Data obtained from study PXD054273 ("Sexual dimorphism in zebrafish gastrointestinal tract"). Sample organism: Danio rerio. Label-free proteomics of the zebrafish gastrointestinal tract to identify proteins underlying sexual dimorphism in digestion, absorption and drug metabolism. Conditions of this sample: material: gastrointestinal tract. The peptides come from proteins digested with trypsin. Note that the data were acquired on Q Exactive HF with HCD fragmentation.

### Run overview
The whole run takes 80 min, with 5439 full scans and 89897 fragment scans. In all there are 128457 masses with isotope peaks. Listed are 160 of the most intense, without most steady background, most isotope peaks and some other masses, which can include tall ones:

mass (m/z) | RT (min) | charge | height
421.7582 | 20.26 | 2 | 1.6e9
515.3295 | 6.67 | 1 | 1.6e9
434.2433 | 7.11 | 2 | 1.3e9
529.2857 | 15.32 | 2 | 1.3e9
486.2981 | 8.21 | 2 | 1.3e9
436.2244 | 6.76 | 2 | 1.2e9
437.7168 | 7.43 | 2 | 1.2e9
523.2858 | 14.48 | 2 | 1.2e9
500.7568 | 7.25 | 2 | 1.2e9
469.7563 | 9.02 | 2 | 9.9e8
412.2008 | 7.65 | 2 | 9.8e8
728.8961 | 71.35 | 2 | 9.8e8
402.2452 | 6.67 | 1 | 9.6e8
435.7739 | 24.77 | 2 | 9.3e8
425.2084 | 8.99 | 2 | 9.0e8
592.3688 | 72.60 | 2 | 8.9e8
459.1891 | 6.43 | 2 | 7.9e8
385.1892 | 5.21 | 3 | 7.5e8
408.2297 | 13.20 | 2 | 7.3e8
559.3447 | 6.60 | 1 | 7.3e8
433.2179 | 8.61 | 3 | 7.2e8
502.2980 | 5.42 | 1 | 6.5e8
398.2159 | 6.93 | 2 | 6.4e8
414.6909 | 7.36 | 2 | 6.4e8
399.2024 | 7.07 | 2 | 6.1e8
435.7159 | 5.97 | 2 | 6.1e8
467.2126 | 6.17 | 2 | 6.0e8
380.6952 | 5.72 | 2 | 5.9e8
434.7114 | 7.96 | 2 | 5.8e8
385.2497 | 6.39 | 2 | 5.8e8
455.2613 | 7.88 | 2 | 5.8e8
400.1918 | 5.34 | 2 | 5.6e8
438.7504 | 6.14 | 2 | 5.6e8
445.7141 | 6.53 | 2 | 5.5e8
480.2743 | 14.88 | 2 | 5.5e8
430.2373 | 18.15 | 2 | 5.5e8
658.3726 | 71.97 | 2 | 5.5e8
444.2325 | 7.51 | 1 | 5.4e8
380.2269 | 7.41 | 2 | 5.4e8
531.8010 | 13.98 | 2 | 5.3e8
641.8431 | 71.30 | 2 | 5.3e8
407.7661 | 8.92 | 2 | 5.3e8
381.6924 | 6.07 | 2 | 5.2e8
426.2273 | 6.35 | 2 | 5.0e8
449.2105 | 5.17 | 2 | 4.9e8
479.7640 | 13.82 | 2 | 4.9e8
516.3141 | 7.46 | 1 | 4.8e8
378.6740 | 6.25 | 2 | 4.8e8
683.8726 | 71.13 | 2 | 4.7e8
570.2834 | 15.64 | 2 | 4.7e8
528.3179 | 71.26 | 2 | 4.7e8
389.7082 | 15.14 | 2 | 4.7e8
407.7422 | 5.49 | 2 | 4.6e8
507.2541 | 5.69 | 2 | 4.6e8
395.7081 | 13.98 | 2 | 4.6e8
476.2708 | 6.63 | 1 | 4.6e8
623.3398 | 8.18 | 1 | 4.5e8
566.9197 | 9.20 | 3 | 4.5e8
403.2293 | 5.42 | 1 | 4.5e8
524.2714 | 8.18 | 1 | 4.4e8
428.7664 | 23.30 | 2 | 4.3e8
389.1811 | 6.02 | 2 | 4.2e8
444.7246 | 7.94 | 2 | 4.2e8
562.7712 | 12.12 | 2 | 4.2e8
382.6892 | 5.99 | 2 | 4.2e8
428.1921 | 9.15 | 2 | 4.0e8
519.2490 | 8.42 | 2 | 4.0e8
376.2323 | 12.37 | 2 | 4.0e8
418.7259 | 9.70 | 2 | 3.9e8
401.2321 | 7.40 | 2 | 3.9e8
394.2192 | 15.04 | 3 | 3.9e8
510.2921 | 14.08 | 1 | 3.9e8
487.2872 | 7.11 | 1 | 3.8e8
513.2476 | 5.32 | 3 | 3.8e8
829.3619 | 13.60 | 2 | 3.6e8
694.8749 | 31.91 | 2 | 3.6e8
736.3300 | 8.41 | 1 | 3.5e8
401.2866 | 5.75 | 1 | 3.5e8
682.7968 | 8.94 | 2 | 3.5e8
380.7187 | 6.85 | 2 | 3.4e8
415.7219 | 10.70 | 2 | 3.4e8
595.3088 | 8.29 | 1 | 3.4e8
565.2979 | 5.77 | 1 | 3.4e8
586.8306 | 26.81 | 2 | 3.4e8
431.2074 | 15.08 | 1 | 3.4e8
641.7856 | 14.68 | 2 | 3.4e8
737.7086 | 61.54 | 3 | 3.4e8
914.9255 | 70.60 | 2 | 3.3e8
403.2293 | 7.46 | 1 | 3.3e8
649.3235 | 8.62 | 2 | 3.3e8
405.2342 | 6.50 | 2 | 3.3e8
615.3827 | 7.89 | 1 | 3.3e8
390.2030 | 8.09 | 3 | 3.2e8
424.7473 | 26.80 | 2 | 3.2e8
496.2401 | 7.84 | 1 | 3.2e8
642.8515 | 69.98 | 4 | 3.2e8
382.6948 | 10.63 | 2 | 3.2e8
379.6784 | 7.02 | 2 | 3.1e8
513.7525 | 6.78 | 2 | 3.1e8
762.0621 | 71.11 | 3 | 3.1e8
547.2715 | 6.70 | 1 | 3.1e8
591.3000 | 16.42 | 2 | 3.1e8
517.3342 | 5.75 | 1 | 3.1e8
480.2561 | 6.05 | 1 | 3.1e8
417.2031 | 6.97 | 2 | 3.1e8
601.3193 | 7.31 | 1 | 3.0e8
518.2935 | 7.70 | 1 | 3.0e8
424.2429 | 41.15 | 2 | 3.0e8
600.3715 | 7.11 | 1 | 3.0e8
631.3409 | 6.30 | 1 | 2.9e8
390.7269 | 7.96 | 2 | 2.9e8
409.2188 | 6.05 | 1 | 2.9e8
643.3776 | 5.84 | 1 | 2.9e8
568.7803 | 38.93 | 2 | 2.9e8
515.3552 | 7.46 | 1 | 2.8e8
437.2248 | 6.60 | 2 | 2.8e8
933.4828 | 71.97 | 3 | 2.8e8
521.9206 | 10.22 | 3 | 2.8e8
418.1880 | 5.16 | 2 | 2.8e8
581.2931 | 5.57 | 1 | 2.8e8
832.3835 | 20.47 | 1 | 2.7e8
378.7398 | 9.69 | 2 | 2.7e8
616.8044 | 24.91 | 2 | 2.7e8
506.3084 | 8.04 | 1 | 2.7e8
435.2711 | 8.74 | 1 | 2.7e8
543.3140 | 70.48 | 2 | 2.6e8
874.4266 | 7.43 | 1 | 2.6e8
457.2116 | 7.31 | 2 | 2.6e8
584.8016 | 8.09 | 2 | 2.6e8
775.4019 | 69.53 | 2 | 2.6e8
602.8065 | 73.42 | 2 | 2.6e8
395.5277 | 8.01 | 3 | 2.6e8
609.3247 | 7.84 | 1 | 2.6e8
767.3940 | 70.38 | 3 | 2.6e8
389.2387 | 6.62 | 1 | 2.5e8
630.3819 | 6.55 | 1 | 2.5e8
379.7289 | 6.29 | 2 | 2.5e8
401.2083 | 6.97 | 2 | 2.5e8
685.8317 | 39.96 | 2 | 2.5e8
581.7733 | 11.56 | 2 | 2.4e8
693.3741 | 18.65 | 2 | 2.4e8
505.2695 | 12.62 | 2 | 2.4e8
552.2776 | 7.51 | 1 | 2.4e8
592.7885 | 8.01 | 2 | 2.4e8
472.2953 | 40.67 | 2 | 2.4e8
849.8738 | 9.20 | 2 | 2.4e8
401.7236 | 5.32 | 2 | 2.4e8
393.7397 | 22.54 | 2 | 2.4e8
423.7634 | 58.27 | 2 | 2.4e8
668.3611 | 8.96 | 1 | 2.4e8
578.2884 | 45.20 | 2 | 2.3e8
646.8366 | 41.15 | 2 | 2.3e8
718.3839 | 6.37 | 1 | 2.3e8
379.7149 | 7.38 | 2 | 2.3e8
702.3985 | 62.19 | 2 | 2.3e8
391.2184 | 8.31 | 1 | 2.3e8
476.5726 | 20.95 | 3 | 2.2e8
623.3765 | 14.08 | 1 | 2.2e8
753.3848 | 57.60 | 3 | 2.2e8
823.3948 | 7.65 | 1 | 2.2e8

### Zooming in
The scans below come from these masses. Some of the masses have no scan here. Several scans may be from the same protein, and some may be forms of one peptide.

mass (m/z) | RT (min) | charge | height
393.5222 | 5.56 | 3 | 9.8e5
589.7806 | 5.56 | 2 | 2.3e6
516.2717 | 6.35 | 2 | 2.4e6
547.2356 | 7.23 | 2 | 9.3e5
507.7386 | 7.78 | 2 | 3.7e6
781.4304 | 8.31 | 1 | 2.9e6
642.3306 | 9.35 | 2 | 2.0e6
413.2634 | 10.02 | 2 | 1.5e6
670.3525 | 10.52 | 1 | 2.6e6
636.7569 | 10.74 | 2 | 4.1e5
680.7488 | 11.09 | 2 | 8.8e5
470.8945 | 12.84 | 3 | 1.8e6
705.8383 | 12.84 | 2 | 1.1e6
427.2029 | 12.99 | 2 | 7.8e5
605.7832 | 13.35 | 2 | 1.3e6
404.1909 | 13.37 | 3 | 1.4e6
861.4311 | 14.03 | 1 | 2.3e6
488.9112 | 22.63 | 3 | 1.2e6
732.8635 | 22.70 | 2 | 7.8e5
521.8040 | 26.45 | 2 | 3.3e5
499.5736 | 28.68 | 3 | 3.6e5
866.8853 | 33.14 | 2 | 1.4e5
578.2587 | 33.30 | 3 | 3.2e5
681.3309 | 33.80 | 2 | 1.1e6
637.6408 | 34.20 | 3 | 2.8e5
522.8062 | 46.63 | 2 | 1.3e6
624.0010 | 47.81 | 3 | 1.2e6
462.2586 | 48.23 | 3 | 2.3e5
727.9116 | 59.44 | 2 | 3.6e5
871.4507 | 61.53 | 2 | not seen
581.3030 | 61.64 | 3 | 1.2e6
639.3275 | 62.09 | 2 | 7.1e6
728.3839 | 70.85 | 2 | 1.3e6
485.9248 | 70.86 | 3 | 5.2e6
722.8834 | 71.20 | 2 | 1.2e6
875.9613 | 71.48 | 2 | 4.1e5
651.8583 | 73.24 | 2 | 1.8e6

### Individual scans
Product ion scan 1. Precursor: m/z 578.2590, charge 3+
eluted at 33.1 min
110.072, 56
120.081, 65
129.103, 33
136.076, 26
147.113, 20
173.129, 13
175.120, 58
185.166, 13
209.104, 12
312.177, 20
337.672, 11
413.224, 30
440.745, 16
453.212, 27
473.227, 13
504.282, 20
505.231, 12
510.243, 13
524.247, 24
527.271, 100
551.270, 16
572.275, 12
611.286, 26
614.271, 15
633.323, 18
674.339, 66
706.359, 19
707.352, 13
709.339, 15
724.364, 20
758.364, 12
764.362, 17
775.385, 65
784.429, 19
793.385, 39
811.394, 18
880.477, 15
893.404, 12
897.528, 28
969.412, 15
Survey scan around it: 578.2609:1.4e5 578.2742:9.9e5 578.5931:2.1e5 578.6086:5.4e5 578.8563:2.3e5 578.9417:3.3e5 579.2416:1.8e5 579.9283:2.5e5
Peptide call: NHQFSPEEMETVER
Confidence: 90%
From: Tumor necrosis factor alpha-induced protein 8-like protein 3 (tnfaip8l3, Q7T3D0)
Annotation:
ion	m/z
imm H	110.07
imm F	120.08
y1	175.12
y4	504.28
b5	614.27
y5	633.32
y6	764.36
y7	893.40
b8	969.41

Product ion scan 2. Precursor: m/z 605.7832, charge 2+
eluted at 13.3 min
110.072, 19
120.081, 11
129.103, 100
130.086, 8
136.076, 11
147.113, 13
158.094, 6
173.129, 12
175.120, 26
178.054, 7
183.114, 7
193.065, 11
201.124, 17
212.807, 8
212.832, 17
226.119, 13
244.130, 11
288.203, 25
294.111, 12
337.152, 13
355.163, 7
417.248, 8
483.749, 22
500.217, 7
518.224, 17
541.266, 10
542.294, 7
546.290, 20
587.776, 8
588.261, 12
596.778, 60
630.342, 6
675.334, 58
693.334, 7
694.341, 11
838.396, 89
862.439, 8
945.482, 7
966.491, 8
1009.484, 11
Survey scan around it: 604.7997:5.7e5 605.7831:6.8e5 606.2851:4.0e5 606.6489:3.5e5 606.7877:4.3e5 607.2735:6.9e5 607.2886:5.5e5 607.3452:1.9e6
Peptide call: EDKYEEEIR
Confidence: 99%
From: Tropomyosin 2 (beta) (tpm2, A0A0R4IM99)
Annotation:
ion	m/z
imm Y	136.08
y1-NH3	158.09
y1	175.12
int. DK	244.13
y2	288.20
b3-H2O	355.16
y3	417.25
y7 2+	483.75
b4-H2O	518.22
y8 2+	541.27
y4	546.29
precursor-H2O 2+	596.78
y5	675.33
y6	838.40
y7	966.49

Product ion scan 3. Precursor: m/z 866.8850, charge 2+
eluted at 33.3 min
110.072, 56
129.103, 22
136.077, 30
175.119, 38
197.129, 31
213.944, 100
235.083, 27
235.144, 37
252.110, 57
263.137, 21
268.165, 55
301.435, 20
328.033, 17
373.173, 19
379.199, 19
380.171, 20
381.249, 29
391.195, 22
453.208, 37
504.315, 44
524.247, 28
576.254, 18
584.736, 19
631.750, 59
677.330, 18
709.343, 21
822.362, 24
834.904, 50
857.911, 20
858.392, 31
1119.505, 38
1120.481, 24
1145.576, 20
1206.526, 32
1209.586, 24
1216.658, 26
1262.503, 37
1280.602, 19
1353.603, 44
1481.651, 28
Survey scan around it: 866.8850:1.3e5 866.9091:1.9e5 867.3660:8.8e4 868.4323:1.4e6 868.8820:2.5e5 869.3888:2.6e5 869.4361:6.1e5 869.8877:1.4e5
Peptide call: NHQFSPEEMETVER
Confidence: 90%
From: Tumor necrosis factor alpha-induced protein 8-like protein 3 (tnfaip8l3, Q7T3D0)
Annotation:
ion	m/z
imm H	110.07
y1	175.12
b2-NH3	235.08
b2	252.11
b3	380.17
b7-H2O	822.36
y9	1119.51
y10	1206.53
y11	1353.60
y12	1481.65

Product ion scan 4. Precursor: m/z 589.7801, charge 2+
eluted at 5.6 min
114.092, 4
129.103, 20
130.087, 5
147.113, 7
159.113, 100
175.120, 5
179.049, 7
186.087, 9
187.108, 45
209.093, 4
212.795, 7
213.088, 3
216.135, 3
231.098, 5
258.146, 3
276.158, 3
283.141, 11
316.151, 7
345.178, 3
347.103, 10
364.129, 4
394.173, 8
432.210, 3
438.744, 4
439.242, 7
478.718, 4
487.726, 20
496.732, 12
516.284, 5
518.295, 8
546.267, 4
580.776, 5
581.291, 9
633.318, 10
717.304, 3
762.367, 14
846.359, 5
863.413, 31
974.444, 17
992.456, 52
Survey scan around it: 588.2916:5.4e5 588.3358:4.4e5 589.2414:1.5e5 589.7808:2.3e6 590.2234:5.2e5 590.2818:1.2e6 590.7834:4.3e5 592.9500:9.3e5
Peptide call: SVETEDNKEK
Confidence: 99%
From: Spectrin beta chain (sptbn1, A0AB13A3L2)
Annotation:
ion	m/z
y1-H2O	129.10
y1-NH3	130.09
y1	147.11
a2	159.11
b2	187.11
int. ET-H2O	213.09
int. ET	231.10
y2-H2O	258.15
y2	276.16
b3	316.15
y7 2+	432.21
y8-H2O 2+	487.73
y8 2+	496.73
y4	518.30
y9 2+	546.27
precursor-H2O 2+	580.78
y5	633.32
y6	762.37
y7	863.41
y8-H2O	974.44
y8	992.46

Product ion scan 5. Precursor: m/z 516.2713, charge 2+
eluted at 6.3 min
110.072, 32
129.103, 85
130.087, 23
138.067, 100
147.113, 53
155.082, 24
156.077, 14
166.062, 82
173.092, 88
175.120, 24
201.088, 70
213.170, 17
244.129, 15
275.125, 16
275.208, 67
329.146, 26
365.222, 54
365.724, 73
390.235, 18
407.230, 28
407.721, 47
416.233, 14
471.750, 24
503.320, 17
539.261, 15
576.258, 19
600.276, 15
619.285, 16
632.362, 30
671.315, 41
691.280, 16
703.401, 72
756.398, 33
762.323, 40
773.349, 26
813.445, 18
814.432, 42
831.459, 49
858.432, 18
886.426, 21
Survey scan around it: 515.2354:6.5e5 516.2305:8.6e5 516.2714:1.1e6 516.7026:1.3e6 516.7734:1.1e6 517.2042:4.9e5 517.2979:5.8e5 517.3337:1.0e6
Peptide call: AEQAEIDKK
Confidence: 99%
From: Tropomyosin 2 (beta) (tpm2, A0A0R4IM99)
Annotation:
ion	m/z
y1-H2O	129.10
y1-NH3	130.09
y1	147.11
a2	173.09
b2	201.09
int. DK	244.13
y2	275.21
b3	329.15
y3	390.24
y7-H2O 2+	407.23
y7-NH3 2+	407.72
y7 2+	416.23
y8-H2O 2+	471.75
y4	503.32
y5	632.36
y6	703.40
y7-H2O	813.45
y7-NH3	814.43
y7	831.46

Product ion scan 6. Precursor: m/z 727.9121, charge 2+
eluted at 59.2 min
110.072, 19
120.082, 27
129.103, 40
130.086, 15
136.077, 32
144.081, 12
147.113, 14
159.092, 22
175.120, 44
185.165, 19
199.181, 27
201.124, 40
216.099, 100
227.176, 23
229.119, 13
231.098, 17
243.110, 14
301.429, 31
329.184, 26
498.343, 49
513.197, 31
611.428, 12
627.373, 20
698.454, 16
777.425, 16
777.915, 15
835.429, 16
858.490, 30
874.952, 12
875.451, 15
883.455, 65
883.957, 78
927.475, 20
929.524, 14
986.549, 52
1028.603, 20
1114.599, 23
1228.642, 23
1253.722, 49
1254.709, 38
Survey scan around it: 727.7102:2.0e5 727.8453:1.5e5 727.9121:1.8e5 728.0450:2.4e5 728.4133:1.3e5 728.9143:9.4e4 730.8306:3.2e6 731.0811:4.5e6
Peptide call: ILNQGAC[Carbamidomethyl]SLPILR
Confidence: 99%
From: Latent-transforming growth factor beta-binding protein 4 isoform X1 (ltbp4, A0AC58HV37)
Annotation:
ion	m/z
y1	175.12
a2	199.18
b2	227.18
y4	498.34
y5	611.43
y6	698.45
y7	858.49
y8	929.52
y9	986.55
y10	1114.60
y11	1228.64

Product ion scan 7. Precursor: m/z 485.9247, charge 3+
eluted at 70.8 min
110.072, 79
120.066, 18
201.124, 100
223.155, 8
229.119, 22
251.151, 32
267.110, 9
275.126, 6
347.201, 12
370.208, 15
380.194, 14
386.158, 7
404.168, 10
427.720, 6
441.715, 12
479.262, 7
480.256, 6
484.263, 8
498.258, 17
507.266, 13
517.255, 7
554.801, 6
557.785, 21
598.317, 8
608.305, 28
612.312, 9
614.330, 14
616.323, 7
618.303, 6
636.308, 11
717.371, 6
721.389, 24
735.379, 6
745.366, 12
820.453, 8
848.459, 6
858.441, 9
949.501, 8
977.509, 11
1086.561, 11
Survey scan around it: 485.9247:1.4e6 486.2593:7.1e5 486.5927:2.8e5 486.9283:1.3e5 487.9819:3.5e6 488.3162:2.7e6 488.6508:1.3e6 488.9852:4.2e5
Peptide call: DLLHELVEHHLT
Confidence: 99%
From: Tumor necrosis factor alpha-induced protein 8-like protein 3 (tnfaip8l3, Q7T3D0)
Annotation:
ion	m/z
imm H	110.07
y1	120.07
a2	201.12
int. LH-CO	223.16
b2	229.12
int. LH	251.15
int. HE	267.11
int. HH	275.13
y3	370.21
int. LHE	380.19
int. EHH-H2O	386.16
int. EHH	404.17
b4	479.26
precursor-NH3 3+	480.26
y4	507.27
int. EHHL	517.26
y9 2+	557.79
b5	608.31
b10 2+	612.31
y10 2+	614.33
y5-H2O	618.30
y5	636.31
y6-H2O	717.37
b6	721.39
y6	735.38
b7	820.45
y7	848.46
b8	949.50
y8	977.51
b9	1086.56

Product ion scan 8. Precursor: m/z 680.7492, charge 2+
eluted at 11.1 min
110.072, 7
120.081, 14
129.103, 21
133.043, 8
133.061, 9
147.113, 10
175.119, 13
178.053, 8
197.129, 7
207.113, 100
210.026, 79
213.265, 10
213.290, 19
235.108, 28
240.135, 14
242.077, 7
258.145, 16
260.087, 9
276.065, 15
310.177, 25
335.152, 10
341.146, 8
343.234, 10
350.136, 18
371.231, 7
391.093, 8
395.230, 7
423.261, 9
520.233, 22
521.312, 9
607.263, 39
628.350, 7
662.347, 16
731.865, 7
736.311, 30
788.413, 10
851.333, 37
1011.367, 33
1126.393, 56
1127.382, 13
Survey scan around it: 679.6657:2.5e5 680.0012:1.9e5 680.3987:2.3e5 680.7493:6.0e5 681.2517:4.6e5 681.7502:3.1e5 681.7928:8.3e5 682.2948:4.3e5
Peptide call: SFDC[Carbamidomethyl]DESGQC[Carbamidomethyl]R
Confidence: 99%
From: Laminin subunit alpha-2 isoform X1 (lama2, A0AC58I1T2)
Annotation:
ion	m/z
imm F	120.08
imm C(cam)	133.04
y1	175.12
a2	207.11
b2	235.11
int. DC[Carbamidomethyl]	276.07
y2	335.15
b3	350.14
int. DC[Carbamidomethyl]D	391.09
y4	520.23
y5	607.26
y6	736.31
y7	851.33
y8	1011.37
y9	1126.39

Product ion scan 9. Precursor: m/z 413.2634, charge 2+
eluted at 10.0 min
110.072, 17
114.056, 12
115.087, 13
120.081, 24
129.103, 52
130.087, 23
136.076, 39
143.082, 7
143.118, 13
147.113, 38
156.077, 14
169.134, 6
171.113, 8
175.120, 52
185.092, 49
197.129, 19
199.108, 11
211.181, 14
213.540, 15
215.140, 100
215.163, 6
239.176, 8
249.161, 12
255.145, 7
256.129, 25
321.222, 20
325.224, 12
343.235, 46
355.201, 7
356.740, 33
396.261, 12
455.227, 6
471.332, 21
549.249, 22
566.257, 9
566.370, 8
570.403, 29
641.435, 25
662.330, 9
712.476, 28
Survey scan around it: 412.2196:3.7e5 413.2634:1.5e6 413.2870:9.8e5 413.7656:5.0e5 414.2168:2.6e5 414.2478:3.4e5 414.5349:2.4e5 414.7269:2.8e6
Peptide call: [Acetyl]-AAAVKPVK
Confidence: 99%
From: Alpha-1-syntrophin (snta1, A0AC58JWS6)
Annotation:
ion	m/z
b1	114.06
int. AA-CO	115.09
y1-H2O	129.10
y1-NH3	130.09
int. AA	143.08
int. AV-CO	143.12
y1	147.11
int. PV-CO	169.13
int. AV	171.11
b2	185.09
int. PV	197.13
b3	256.13
y6 2+	321.22
y3-H2O	325.22
y3	343.24
b4	355.20
y7 2+	356.74
int. AVKP	396.26
y4	471.33
y5	570.40
y6	641.44
y7	712.48

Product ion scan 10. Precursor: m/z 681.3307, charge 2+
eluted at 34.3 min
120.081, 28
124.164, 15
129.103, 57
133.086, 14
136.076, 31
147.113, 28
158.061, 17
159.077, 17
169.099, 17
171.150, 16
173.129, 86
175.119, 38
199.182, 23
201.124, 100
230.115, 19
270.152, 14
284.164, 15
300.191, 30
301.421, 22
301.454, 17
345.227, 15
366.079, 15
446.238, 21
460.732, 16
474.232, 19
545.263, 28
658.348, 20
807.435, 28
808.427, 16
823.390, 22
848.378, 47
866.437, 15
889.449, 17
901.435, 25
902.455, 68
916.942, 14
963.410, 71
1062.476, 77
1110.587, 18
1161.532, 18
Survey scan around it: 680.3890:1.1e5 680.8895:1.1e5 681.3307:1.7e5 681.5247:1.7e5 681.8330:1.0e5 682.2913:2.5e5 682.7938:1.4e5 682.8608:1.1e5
Peptide call: SLVVDSGEDDLGR
Confidence: 99%
From: Copper chaperone for superoxide dismutase isoform X1 (ccs, A0AC58FYM8)
Annotation:
ion	m/z
a2	173.13
y1	175.12
b2	201.12
b3	300.19
y3	345.23
b7	658.35
y8	848.38
y9	963.41
y10	1062.48
y11	1161.53

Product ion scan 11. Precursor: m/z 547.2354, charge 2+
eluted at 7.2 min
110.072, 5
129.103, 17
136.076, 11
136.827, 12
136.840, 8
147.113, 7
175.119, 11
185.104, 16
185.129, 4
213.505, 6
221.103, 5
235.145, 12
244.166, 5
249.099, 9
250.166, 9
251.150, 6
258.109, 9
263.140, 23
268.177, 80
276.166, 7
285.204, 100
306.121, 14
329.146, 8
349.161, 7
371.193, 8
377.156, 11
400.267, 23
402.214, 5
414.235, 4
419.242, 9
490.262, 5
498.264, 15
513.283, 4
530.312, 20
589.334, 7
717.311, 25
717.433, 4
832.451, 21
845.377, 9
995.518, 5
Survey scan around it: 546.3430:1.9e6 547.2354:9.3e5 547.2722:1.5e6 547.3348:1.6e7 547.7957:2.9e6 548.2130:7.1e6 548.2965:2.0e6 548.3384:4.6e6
Peptide call: [Gln->pyro-Glu]-QHGAPQDSDR
Confidence: 90%
From: Copper chaperone for superoxide dismutase isoform X1 (ccs, A0AC58FYM8)
Annotation:
ion	m/z
imm H	110.07
y1	175.12
a2	221.10
b2	249.10
b3	306.12
a4	349.16
b4	377.16
y6	717.31
y8	845.38
Looks chimeric with: VYDKVQSGAK (2+), giving y1 147.11, b2 263.14, y5 490.26, y6 589.33, y8 832.45, y9 995.52

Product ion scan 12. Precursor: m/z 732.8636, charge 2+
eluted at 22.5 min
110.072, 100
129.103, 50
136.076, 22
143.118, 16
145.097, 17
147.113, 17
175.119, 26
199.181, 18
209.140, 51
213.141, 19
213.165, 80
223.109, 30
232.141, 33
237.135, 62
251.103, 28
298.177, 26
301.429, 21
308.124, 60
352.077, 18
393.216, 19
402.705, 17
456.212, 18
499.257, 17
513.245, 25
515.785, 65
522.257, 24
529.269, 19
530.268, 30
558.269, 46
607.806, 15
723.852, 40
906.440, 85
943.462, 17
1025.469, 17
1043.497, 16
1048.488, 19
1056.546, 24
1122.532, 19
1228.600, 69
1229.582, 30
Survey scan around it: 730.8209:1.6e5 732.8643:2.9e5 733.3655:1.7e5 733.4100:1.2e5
Peptide call: HVGDLGNISAGPDGR
Confidence: 90%
From: Copper chaperone for superoxide dismutase isoform X1 (ccs, A0AC58FYM8)
Annotation:
ion	m/z
imm H	110.07
y1	175.12
a2	209.14
y2	232.14
b2	237.14
precursor-H2O 2+	723.85
y10	943.46
y11	1056.55
y13	1228.60

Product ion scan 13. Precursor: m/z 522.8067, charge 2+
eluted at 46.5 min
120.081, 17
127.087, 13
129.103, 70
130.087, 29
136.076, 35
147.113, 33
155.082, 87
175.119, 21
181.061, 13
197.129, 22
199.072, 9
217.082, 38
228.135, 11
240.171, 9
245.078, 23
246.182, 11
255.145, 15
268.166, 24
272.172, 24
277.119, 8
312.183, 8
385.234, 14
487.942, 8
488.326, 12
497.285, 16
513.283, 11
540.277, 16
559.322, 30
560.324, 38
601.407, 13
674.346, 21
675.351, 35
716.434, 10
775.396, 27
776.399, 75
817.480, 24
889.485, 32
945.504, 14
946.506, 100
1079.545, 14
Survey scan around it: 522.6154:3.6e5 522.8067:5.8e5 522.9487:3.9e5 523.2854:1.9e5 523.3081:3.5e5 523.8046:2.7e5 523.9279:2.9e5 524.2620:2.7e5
Peptide call: LNTDISLIR
Confidence: 90%
From: Negative elongation factor C/D (nelfcd, Q7ZVZ0)
Annotation:
ion	m/z
y1	175.12
b2	228.14
y4	488.33
y5	601.41
y6	716.43
y7	817.48

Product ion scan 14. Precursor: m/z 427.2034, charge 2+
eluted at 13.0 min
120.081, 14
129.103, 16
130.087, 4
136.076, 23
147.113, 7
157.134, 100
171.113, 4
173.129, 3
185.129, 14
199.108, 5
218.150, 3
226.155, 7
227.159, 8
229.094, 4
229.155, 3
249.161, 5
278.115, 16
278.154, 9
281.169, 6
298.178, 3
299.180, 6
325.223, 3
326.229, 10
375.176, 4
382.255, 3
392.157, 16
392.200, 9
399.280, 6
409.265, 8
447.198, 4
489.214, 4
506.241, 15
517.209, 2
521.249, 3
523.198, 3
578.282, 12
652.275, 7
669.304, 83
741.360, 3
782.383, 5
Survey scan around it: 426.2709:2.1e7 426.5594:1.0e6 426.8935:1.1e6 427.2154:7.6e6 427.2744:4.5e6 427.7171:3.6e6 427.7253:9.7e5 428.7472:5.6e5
Peptide call: AGFGSC[Carbamidomethyl]VR
Confidence: 90%
From: Laminin subunit alpha-2 isoform X1 (lama2, A0AC58I1T2)
Annotation:
ion	m/z
imm F	120.08
y4	521.25
y5	578.28

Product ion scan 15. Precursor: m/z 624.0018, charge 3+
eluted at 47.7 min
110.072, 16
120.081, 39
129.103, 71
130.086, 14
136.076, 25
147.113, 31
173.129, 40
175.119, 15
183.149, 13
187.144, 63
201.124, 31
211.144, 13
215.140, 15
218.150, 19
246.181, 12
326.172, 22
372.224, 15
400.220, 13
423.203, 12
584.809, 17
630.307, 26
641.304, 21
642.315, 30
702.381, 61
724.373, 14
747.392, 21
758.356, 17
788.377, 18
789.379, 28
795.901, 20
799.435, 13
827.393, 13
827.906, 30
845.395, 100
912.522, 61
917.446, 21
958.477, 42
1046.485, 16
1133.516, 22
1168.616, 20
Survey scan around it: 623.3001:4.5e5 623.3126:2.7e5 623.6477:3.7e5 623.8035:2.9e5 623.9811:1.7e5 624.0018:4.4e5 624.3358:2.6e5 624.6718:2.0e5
Peptide call: KTFPLDPLISQSC[Carbamidomethyl]HVK
Confidence: 99%
From: Tetraspanin (cd81b, Q6AZB9)
Annotation:
ion	m/z
imm H	110.07
imm F	120.08
y1-H2O	129.10
y1-NH3	130.09
y1	147.11
int. IS-CO	173.13
int. PL-CO	183.15
int. IS	201.12
int. PL	211.14
y2	246.18
int. PLD	326.17
b7 2+	400.22
y7 2+	423.20
y10 2+	584.81
y5	630.31
y11 2+	642.32
b6	702.38
y13 2+	747.39
y6	758.36
b7	799.44
y7-H2O	827.39
y7	845.40
b8	912.52
y8	958.48
y10	1168.62

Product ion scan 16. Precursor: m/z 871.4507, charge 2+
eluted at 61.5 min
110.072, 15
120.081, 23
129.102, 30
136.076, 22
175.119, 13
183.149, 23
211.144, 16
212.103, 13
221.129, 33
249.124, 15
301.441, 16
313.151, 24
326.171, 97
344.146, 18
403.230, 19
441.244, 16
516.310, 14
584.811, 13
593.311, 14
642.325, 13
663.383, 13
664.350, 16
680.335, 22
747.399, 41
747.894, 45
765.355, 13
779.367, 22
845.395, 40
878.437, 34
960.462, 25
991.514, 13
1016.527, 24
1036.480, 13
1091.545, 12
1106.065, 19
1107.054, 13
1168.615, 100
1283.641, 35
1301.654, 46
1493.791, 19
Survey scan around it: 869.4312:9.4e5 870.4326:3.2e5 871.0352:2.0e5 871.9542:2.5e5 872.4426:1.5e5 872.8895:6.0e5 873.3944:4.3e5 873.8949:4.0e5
Against scan 15, this peptide measures about 128.10 Da lighter. Recurring here: scan 15's y7, y10, y10 2+, y11 2+ and y13 2+.
Peptide call: TFPLDPLISQSC[Carbamidomethyl]HVK
Confidence: 90%
From: Tetraspanin (cd81b, Q6AZB9)
Annotation:
ion	m/z
imm H	110.07
imm F	120.08
y1-H2O	129.10
a2	221.13
b2	249.12
int. PLD	326.17
y10 2+	584.81
y11 2+	642.33
y13 2+	747.40
y7	845.40
y10	1168.62
y11	1283.64
y13	1493.79

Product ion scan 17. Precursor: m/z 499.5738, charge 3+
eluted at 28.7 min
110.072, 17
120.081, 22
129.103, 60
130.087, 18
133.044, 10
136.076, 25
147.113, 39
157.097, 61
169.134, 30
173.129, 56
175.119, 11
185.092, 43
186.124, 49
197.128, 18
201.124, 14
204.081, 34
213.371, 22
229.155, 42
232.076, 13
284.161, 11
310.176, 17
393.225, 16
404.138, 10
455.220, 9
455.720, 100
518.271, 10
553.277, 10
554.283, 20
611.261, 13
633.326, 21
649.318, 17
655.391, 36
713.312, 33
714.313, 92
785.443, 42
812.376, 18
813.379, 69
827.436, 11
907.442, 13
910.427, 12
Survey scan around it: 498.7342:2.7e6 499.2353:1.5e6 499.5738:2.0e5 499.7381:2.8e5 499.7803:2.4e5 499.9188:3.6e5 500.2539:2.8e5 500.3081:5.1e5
Peptide call: C[Carbamidomethyl]APGFHGDPGVLGGR
Confidence: 90%
From: Laminin subunit alpha-2 isoform X1 (lama2, A0AC58I1T2)
Annotation:
ion	m/z
imm H	110.07
imm F	120.08
a1	133.04
y1	175.12
a2	204.08
b2	232.08
y13 2+	633.33
y7	655.39
y9	827.44
Looks chimeric with: SPVC[Carbamidomethyl]GWYK (2+), giving y1 147.11, b2 185.09, b3 284.16, y2 310.18, y4 553.28, y5 713.31, y6 812.38

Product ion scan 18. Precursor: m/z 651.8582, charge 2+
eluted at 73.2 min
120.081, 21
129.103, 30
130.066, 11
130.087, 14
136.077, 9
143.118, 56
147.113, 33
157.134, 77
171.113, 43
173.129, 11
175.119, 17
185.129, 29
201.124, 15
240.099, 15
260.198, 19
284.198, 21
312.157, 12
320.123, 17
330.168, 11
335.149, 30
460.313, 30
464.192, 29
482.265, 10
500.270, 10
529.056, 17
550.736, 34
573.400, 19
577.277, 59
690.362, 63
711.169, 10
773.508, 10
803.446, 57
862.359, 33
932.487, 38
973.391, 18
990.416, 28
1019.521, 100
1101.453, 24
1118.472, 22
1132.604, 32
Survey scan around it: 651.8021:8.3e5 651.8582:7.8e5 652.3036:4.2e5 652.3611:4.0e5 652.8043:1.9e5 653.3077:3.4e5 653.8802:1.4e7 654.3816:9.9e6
Peptide call: GILSELLLEC[Carbamidomethyl]R
Confidence: 99%
From: Tumor necrosis factor alpha-induced protein 8-like protein 3 (tnfaip8l3, Q7T3D0)
Annotation:
ion	m/z
a2	143.12
b2	171.11
int. LS-CO	173.13
y1	175.12
int. LS	201.12
b3	284.20
int. LSE-H2O	312.16
int. LSE	330.17
y2	335.15
y3	464.19
b5-H2O	482.27
b5	500.27
y4	577.28
y5	690.36
y6	803.45
y7	932.49
y8	1019.52
y9	1132.60

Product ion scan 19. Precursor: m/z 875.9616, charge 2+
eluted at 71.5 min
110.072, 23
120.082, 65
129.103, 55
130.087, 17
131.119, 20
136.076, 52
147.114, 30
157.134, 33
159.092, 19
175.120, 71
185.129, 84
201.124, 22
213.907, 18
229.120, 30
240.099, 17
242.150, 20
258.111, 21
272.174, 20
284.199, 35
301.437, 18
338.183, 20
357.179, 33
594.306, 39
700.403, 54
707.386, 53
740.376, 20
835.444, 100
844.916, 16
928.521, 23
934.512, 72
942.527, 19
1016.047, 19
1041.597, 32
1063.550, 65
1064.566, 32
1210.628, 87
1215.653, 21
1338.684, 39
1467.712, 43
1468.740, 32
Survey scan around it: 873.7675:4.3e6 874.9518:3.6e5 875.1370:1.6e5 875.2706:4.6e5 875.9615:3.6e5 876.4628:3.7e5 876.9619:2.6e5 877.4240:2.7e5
Peptide call: ALVEQFEVQLQQYR
Confidence: 99%
From: Nucleoporin p58/p45 isoform X1 (nup58, A0AC58IQ05)
Annotation:
ion	m/z
imm F	120.08
imm Y	136.08
a2	157.13
y1	175.12
b2	185.13
int. VE-CO	201.12
int. VE	229.12
int. EQ-H2O	240.10
int. QL	242.15
int. EQ	258.11
b3	284.20
y2	338.18
int. VEQ	357.18
y4	594.31
y5	707.39
y6	835.44
y7	934.51
y8	1063.55
y9	1210.63
y10	1338.68

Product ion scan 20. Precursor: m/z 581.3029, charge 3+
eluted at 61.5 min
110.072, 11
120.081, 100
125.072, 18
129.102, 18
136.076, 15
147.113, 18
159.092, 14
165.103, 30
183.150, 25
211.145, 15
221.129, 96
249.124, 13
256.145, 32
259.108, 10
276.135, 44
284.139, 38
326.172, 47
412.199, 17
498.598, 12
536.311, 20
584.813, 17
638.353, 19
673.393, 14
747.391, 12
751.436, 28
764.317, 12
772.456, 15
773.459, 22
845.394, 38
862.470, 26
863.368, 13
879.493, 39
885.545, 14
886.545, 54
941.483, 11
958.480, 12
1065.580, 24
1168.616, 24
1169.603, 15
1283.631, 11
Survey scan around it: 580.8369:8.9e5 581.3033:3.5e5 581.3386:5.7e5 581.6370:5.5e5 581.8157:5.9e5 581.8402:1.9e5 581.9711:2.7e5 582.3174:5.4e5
The same neutral mass as scan 16, at another charge and at about the same time. The peaks in common include that scan's b2, y7, y10, y10 2+ and y13 2+.
Peptide call: TFPLDPLISQSC[Carbamidomethyl]HVK
Confidence: 90%
From: Tetraspanin (cd81b, Q6AZB9)
Annotation:
ion	m/z
imm H	110.07
imm F	120.08
y1-H2O	129.10
y1	147.11
a2	221.13
b2	249.12
int. PLD	326.17
y13 3+	498.60
int. PLDPL	536.31
y10 2+	584.81
y13 2+	747.39
y7	845.39
b8-H2O	879.49
y8	958.48
y10	1168.62

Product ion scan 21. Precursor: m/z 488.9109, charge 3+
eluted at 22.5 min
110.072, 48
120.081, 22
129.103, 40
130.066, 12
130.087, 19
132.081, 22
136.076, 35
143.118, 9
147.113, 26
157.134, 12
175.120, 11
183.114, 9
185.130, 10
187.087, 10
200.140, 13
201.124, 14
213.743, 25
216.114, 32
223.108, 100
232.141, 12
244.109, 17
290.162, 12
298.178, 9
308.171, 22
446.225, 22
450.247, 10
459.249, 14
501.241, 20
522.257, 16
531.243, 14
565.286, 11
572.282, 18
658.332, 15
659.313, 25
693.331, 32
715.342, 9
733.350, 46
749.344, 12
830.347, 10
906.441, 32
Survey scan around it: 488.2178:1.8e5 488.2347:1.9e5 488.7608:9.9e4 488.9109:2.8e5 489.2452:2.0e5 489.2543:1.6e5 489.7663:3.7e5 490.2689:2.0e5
Peptide call: HVGDLGNISAGPDGR
Confidence: 90%
From: Copper chaperone for superoxide dismutase isoform X1 (ccs, A0AC58FYM8)
Annotation:
ion	m/z
imm H	110.07
y1	175.12
y2	232.14
y5	501.24
y6	572.28
y7	659.31
b7	693.33

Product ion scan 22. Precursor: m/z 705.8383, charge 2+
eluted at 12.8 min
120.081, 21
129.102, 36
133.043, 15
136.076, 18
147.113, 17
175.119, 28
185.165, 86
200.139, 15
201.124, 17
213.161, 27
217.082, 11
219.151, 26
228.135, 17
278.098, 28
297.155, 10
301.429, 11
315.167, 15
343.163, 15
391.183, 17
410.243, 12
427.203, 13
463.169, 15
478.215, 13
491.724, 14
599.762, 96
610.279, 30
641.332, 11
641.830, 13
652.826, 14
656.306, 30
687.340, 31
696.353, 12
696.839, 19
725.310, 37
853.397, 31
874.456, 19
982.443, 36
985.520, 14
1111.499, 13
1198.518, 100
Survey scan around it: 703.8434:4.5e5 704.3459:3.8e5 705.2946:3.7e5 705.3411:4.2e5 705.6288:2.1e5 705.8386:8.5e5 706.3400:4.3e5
Peptide call: VISEEKDQC[Carbamidomethyl]FR
Confidence: 99%
From: Latent-transforming growth factor beta-binding protein 4 isoform X1 (ltbp4, A0AC58HV37)
Annotation:
ion	m/z
imm F	120.08
imm C(cam)	133.04
y1	175.12
a2	185.17
int. IS	201.12
b2	213.16
int. SE	217.08
y6 2+	427.20
y7 2+	491.72
y9 2+	599.76
y4	610.28
y10 2+	656.31
precursor-H2O 2+	696.84
y5	725.31
y6	853.40
y7	982.44
y8	1111.50
y9	1198.52

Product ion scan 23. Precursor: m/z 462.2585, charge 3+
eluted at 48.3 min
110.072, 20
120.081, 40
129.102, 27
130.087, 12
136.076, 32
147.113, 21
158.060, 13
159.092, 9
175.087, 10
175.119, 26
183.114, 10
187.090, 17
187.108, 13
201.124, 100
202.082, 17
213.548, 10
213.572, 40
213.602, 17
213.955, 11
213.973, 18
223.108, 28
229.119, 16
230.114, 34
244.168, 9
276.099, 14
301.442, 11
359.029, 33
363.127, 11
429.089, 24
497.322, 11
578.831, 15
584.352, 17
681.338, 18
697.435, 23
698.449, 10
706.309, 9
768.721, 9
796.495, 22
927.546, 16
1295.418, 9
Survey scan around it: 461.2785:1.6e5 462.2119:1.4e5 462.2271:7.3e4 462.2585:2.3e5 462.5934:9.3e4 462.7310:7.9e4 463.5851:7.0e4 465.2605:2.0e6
Peptide call: DLTQMVLSRPPK
Confidence: 99%
From: AP complex subunit sigma (ap1s3a, A0A8M3AT20)
Annotation:
ion	m/z
y1-H2O	129.10
y1-NH3	130.09
y1	147.11
a2	201.12
b2	229.12
y2	244.17
y4	497.32
y10 2+	578.83
y5	584.35
y6	697.44
y7	796.50
y8	927.55

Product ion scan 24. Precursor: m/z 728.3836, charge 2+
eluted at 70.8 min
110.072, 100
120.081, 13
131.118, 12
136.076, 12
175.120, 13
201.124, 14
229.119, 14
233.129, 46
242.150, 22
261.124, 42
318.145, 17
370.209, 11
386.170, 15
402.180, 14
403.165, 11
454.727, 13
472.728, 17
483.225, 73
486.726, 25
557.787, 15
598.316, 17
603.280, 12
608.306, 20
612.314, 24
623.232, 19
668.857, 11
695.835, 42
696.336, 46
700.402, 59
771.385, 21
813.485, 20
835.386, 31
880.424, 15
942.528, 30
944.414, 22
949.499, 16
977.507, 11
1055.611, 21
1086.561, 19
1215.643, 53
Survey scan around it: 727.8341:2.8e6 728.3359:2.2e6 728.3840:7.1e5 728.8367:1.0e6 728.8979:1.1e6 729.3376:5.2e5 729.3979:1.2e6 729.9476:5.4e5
Same neutral mass as scan 7, in a different charge state and at about the same time. Shared peaks include that scan's b2, b5, b8, b9, b10 2+, y3, y8 and y9 2+.
Peptide call: DLLHELVEHHLT
Confidence: 99%
From: Tumor necrosis factor alpha-induced protein 8-like protein 3 (tnfaip8l3, Q7T3D0)
Annotation:
ion	m/z
imm H	110.07
a2	201.12
b2	229.12
y3	370.21
y9 2+	557.79
b5	608.31
b10 2+	612.31
b11 2+	668.86
b8	949.50
y8	977.51
b9	1086.56

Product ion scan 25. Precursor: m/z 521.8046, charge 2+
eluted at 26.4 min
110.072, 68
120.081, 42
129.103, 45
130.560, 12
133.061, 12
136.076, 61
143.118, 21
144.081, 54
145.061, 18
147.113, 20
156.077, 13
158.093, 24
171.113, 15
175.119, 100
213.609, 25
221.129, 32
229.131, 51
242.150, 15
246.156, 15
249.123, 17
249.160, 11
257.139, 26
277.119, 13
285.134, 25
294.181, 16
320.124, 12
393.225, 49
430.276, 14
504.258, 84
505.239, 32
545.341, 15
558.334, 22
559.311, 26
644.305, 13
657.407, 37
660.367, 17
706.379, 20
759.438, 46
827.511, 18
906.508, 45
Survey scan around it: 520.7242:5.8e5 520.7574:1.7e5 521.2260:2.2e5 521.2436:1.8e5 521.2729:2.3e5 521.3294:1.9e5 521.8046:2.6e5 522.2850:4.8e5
Peptide call: SGAGLVQGVVR
Confidence: 99%
From: Copper chaperone for superoxide dismutase isoform X1 (ccs, A0AC58FYM8)
Annotation:
ion	m/z
b2	145.06
y1-NH3	158.09
y1	175.12
y4	430.28
y5	558.33
y6	657.41
y8	827.51

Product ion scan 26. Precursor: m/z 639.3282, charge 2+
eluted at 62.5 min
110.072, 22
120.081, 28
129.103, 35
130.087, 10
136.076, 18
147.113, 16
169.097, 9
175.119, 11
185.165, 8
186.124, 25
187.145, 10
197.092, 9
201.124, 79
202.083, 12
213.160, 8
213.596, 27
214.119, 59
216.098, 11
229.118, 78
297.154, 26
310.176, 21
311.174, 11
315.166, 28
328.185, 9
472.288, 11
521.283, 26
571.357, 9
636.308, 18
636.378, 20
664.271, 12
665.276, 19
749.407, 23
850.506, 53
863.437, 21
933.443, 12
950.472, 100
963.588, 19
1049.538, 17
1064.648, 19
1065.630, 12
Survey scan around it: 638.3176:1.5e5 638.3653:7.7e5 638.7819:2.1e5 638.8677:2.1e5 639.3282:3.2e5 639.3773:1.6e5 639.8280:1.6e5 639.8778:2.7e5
Peptide call: DLVSNLDFQAR
Confidence: 99%
From: Prosaposin isoform X2 (sftpba, A0AC58GLA8)
Annotation:
ion	m/z
imm F	120.08
y1	175.12
int. LV-CO	185.17
a2	201.12
int. SN	202.08
int. LV	213.16
b2	229.12
int. SNL-H2O	297.15
b3-H2O	310.18
int. SNL	315.17
b3	328.19
y4	521.28
y5	636.31
y7	863.44
y8-NH3	933.44
y8	950.47
y9	1049.54

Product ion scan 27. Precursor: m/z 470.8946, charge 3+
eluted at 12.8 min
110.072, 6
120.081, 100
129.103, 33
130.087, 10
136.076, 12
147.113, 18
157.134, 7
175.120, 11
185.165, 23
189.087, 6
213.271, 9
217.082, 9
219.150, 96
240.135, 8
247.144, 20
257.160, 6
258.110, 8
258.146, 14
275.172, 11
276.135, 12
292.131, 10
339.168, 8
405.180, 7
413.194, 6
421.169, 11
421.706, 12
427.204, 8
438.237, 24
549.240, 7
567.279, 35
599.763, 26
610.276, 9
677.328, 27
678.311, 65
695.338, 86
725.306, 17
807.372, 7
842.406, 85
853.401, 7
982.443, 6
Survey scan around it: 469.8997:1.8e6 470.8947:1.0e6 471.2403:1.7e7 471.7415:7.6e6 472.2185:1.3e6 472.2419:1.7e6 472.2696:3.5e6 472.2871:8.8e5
Same neutral mass as scan 22, in a different charge state and at about the same time. The peaks in common include scan 22's y1, y4, y5, y6, y6 2+, y7 and y9 2+.
Peptide call: VISEEKDQC[Carbamidomethyl]FR
Confidence: 99%
From: Latent-transforming growth factor beta-binding protein 4 isoform X1 (ltbp4, A0AC58HV37)
Annotation:
ion	m/z
imm F	120.08
y1	175.12
a2	185.17
y6 2+	427.20
y9 2+	599.76
y4	610.28
y5	725.31
y6	853.40
y7	982.44

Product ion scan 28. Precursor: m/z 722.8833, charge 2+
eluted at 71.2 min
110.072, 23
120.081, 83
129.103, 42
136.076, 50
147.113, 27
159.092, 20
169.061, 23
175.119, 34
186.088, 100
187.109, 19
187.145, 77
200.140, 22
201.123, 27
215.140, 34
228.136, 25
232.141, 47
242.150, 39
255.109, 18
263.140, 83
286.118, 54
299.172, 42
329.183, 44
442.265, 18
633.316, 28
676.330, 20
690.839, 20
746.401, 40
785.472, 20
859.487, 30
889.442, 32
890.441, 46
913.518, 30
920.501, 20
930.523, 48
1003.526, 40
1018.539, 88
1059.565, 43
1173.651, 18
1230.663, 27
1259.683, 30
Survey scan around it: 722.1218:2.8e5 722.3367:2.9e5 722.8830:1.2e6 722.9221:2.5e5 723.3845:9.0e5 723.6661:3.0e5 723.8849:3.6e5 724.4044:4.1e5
Peptide call: GQSLEALLQC[Carbamidomethyl]GLR
Confidence: 99%
From: Bcl-2-like protein 13 isoform X1 (bcl2l13, A0AC58HTL8)
Annotation:
ion	m/z
b2-NH3	169.06
y1	175.12
b2	186.09
b3-H2O	255.11
int. QSL	329.18
y5	633.32
y6	746.40
y7	859.49
y8	930.52
y9	1059.57
y11	1259.68

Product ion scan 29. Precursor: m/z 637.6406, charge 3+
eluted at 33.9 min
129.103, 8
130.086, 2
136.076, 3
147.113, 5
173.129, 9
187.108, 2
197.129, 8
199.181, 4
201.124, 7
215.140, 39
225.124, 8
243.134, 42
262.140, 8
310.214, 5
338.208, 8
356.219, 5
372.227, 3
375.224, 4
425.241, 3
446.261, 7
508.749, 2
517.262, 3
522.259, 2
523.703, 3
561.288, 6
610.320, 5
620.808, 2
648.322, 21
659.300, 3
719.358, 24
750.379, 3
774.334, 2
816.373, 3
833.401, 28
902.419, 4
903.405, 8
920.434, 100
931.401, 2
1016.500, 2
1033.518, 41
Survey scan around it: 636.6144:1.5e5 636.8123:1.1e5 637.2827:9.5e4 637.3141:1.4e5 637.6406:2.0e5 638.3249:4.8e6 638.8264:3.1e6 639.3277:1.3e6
Peptide call: none found

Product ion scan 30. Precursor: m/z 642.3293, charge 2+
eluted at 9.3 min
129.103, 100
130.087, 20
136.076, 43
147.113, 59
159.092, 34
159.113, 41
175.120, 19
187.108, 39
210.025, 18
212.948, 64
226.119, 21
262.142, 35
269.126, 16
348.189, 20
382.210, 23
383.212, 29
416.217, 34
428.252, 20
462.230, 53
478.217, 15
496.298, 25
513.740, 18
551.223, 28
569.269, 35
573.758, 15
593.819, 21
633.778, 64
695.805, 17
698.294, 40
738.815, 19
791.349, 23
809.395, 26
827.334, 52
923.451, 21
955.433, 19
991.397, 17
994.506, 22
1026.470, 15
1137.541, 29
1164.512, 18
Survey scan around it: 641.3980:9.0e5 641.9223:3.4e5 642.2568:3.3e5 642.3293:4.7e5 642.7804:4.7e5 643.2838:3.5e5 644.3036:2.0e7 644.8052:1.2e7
Peptide call: RIHC[Carbamidomethyl]LENVDK
Confidence: 65%
From: Spectrin beta chain (sptbn1, A0AB13A3L2), if the peptide is right
Annotation:
ion	m/z
y1-H2O	129.10
y1-NH3	130.09
y1	147.11
y2	262.14
b7 2+	462.23
b9 2+	569.27
b6	809.40
b7	923.45
b9	1137.54

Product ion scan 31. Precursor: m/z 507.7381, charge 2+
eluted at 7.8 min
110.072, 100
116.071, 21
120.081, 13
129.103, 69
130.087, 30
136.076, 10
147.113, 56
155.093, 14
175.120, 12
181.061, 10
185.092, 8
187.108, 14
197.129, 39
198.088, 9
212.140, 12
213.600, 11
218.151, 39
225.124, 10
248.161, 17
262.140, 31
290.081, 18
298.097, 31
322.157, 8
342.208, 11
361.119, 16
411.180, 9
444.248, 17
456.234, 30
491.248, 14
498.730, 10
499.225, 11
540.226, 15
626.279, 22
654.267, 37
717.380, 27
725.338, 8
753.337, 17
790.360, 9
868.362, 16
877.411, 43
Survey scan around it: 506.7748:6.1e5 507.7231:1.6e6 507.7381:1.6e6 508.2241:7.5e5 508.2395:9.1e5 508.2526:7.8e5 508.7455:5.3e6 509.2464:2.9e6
Peptide call: HC[Carbamidomethyl]LENVDK
Confidence: 99%
From: Spectrin beta chain (sptbn1, A0AB13A3L2)
Annotation:
ion	m/z
imm H	110.07
y1-H2O	129.10
y1-NH3	130.09
y1	147.11
y2	262.14
b2	298.10
b3	411.18
precursor-H2O 2+	498.73
precursor-NH3 2+	499.23
b4	540.23
b5	654.27
y6	717.38
a6	725.34
b6	753.34
b7	868.36
y7	877.41

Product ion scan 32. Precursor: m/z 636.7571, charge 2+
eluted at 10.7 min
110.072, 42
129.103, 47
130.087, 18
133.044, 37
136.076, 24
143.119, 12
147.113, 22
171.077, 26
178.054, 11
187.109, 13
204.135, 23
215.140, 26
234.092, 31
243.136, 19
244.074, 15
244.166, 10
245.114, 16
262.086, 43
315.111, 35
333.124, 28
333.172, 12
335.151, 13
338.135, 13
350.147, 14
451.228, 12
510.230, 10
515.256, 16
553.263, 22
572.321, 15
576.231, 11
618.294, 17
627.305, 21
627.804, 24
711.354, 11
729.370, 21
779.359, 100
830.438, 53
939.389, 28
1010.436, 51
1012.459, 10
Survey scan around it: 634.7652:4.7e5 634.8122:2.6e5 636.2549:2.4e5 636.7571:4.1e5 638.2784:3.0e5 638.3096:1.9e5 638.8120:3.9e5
Peptide call: C[Carbamidomethyl]TAC[Carbamidomethyl]PEGYEGK at M+1
Confidence: 99%
From: Laminin subunit alpha-2 isoform X1 (lama2, A0AC58I1T2)
Annotation:
ion	m/z
y1-H2O	129.10
y1-NH3	130.09
a1	133.04
imm Y	136.08
y1	147.11
y2-NH3	187.11
y2	204.14
a2	234.09
b2-H2O	244.07
b2	262.09
b3-H2O	315.11
b3	333.12
y5	553.26
int. PEGYE	576.23
y7	779.36
y8	939.39
y9	1010.44

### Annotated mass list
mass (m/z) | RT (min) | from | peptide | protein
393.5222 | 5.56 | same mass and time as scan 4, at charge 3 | SVETEDNKEK | sptbn1
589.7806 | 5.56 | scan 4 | SVETEDNKEK | sptbn1
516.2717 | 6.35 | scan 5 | AEQAEIDKK | tpm2
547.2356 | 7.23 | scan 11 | [Gln->pyro-Glu]-QHGAPQDSDR | ccs
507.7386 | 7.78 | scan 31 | HC[Carbamidomethyl]LENVDK | sptbn1
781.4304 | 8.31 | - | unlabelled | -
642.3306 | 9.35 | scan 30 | RIHC[Carbamidomethyl]LENVDK (uncertain) | sptbn1, if the peptide is right
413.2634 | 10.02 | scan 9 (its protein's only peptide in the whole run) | [Acetyl]-AAAVKPVK | snta1 (rests on one peptide)
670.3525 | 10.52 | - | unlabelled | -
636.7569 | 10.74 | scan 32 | C[Carbamidomethyl]TAC[Carbamidomethyl]PEGYEGK at M+1 | lama2
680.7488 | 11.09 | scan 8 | SFDC[Carbamidomethyl]DESGQC[Carbamidomethyl]R | lama2
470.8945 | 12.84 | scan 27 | VISEEKDQC[Carbamidomethyl]FR | ltbp4
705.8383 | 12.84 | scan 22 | VISEEKDQC[Carbamidomethyl]FR | ltbp4
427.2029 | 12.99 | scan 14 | AGFGSC[Carbamidomethyl]VR | lama2
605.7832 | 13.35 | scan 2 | EDKYEEEIR | tpm2
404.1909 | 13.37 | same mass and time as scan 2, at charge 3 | EDKYEEEIR | tpm2
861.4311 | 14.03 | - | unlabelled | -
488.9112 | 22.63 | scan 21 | HVGDLGNISAGPDGR | ccs
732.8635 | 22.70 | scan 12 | HVGDLGNISAGPDGR | ccs
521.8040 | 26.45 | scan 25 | SGAGLVQGVVR | ccs
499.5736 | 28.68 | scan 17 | C[Carbamidomethyl]APGFHGDPGVLGGR | lama2
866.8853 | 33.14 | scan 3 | NHQFSPEEMETVER | tnfaip8l3
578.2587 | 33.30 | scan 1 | NHQFSPEEMETVER | tnfaip8l3
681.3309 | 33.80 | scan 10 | SLVVDSGEDDLGR | ccs
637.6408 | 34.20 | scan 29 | unlabelled | -
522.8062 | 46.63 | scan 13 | LNTDISLIR | nelfcd
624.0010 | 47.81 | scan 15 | KTFPLDPLISQSC[Carbamidomethyl]HVK | cd81b
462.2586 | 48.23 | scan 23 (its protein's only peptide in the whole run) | DLTQMVLSRPPK | ap1s3a (rests on one peptide)
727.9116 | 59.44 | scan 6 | ILNQGAC[Carbamidomethyl]SLPILR | ltbp4
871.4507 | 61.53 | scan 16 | TFPLDPLISQSC[Carbamidomethyl]HVK | cd81b
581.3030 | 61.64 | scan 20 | TFPLDPLISQSC[Carbamidomethyl]HVK | cd81b
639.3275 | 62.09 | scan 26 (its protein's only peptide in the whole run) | DLVSNLDFQAR | sftpba (rests on one peptide)
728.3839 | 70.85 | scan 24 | DLLHELVEHHLT | tnfaip8l3
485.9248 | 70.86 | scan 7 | DLLHELVEHHLT | tnfaip8l3
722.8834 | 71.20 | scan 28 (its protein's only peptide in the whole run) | GQSLEALLQC[Carbamidomethyl]GLR | bcl2l13 (rests on one peptide)
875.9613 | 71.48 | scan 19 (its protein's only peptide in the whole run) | ALVEQFEVQLQQYR | nup58 (rests on one peptide)
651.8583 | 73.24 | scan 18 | GILSELLLEC[Carbamidomethyl]R | tnfaip8l3

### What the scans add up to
- Scans 1, 3, 7, 18 and 24: 3 peptides of Tumor necrosis factor alpha-induced protein 8-like protein 3 (tnfaip8l3, Q7T3D0). These scans cover residues 92-105 and 130-152 of its 202 residues.
- Scans 2 and 5: 2 peptides of Tropomyosin 2 (beta) (tpm2, A0A0R4IM99). These scans cover residues 22-30 and 218-226 of its 284 residues.
- Scans 4 and 31: 2 peptides of Spectrin beta chain (sptbn1, A0AB13A3L2). These scans cover residues 32-39 and 84-93 of its 2272 residues. Scan 30 may belong here too.
- Scans 6, 22 and 27: 2 peptides of Latent-transforming growth factor beta-binding protein 4 isoform X1 (ltbp4, A0AC58HV37). These scans cover residues 577-600 of its 2050 residues.
- Scans 8, 14, 17 and 32: 4 peptides of Laminin subunit alpha-2 isoform X1 (lama2, A0AC58I1T2). These scans cover residues 1047-1057, 1476-1483, 1558-1568 and 1573-1587 of its 3211 residues.
- Scans 10, 11, 12, 21 and 25: 4 peptides of Copper chaperone for superoxide dismutase isoform X1 (ccs, A0AC58FYM8). These scans cover residues 111-121, 171-195 and 214-226 of its 290 residues.
- Scans 15, 16 and 20: 2 peptides of Tetraspanin (cd81b, Q6AZB9). These scans cover residues 180-195 of its 238 residues.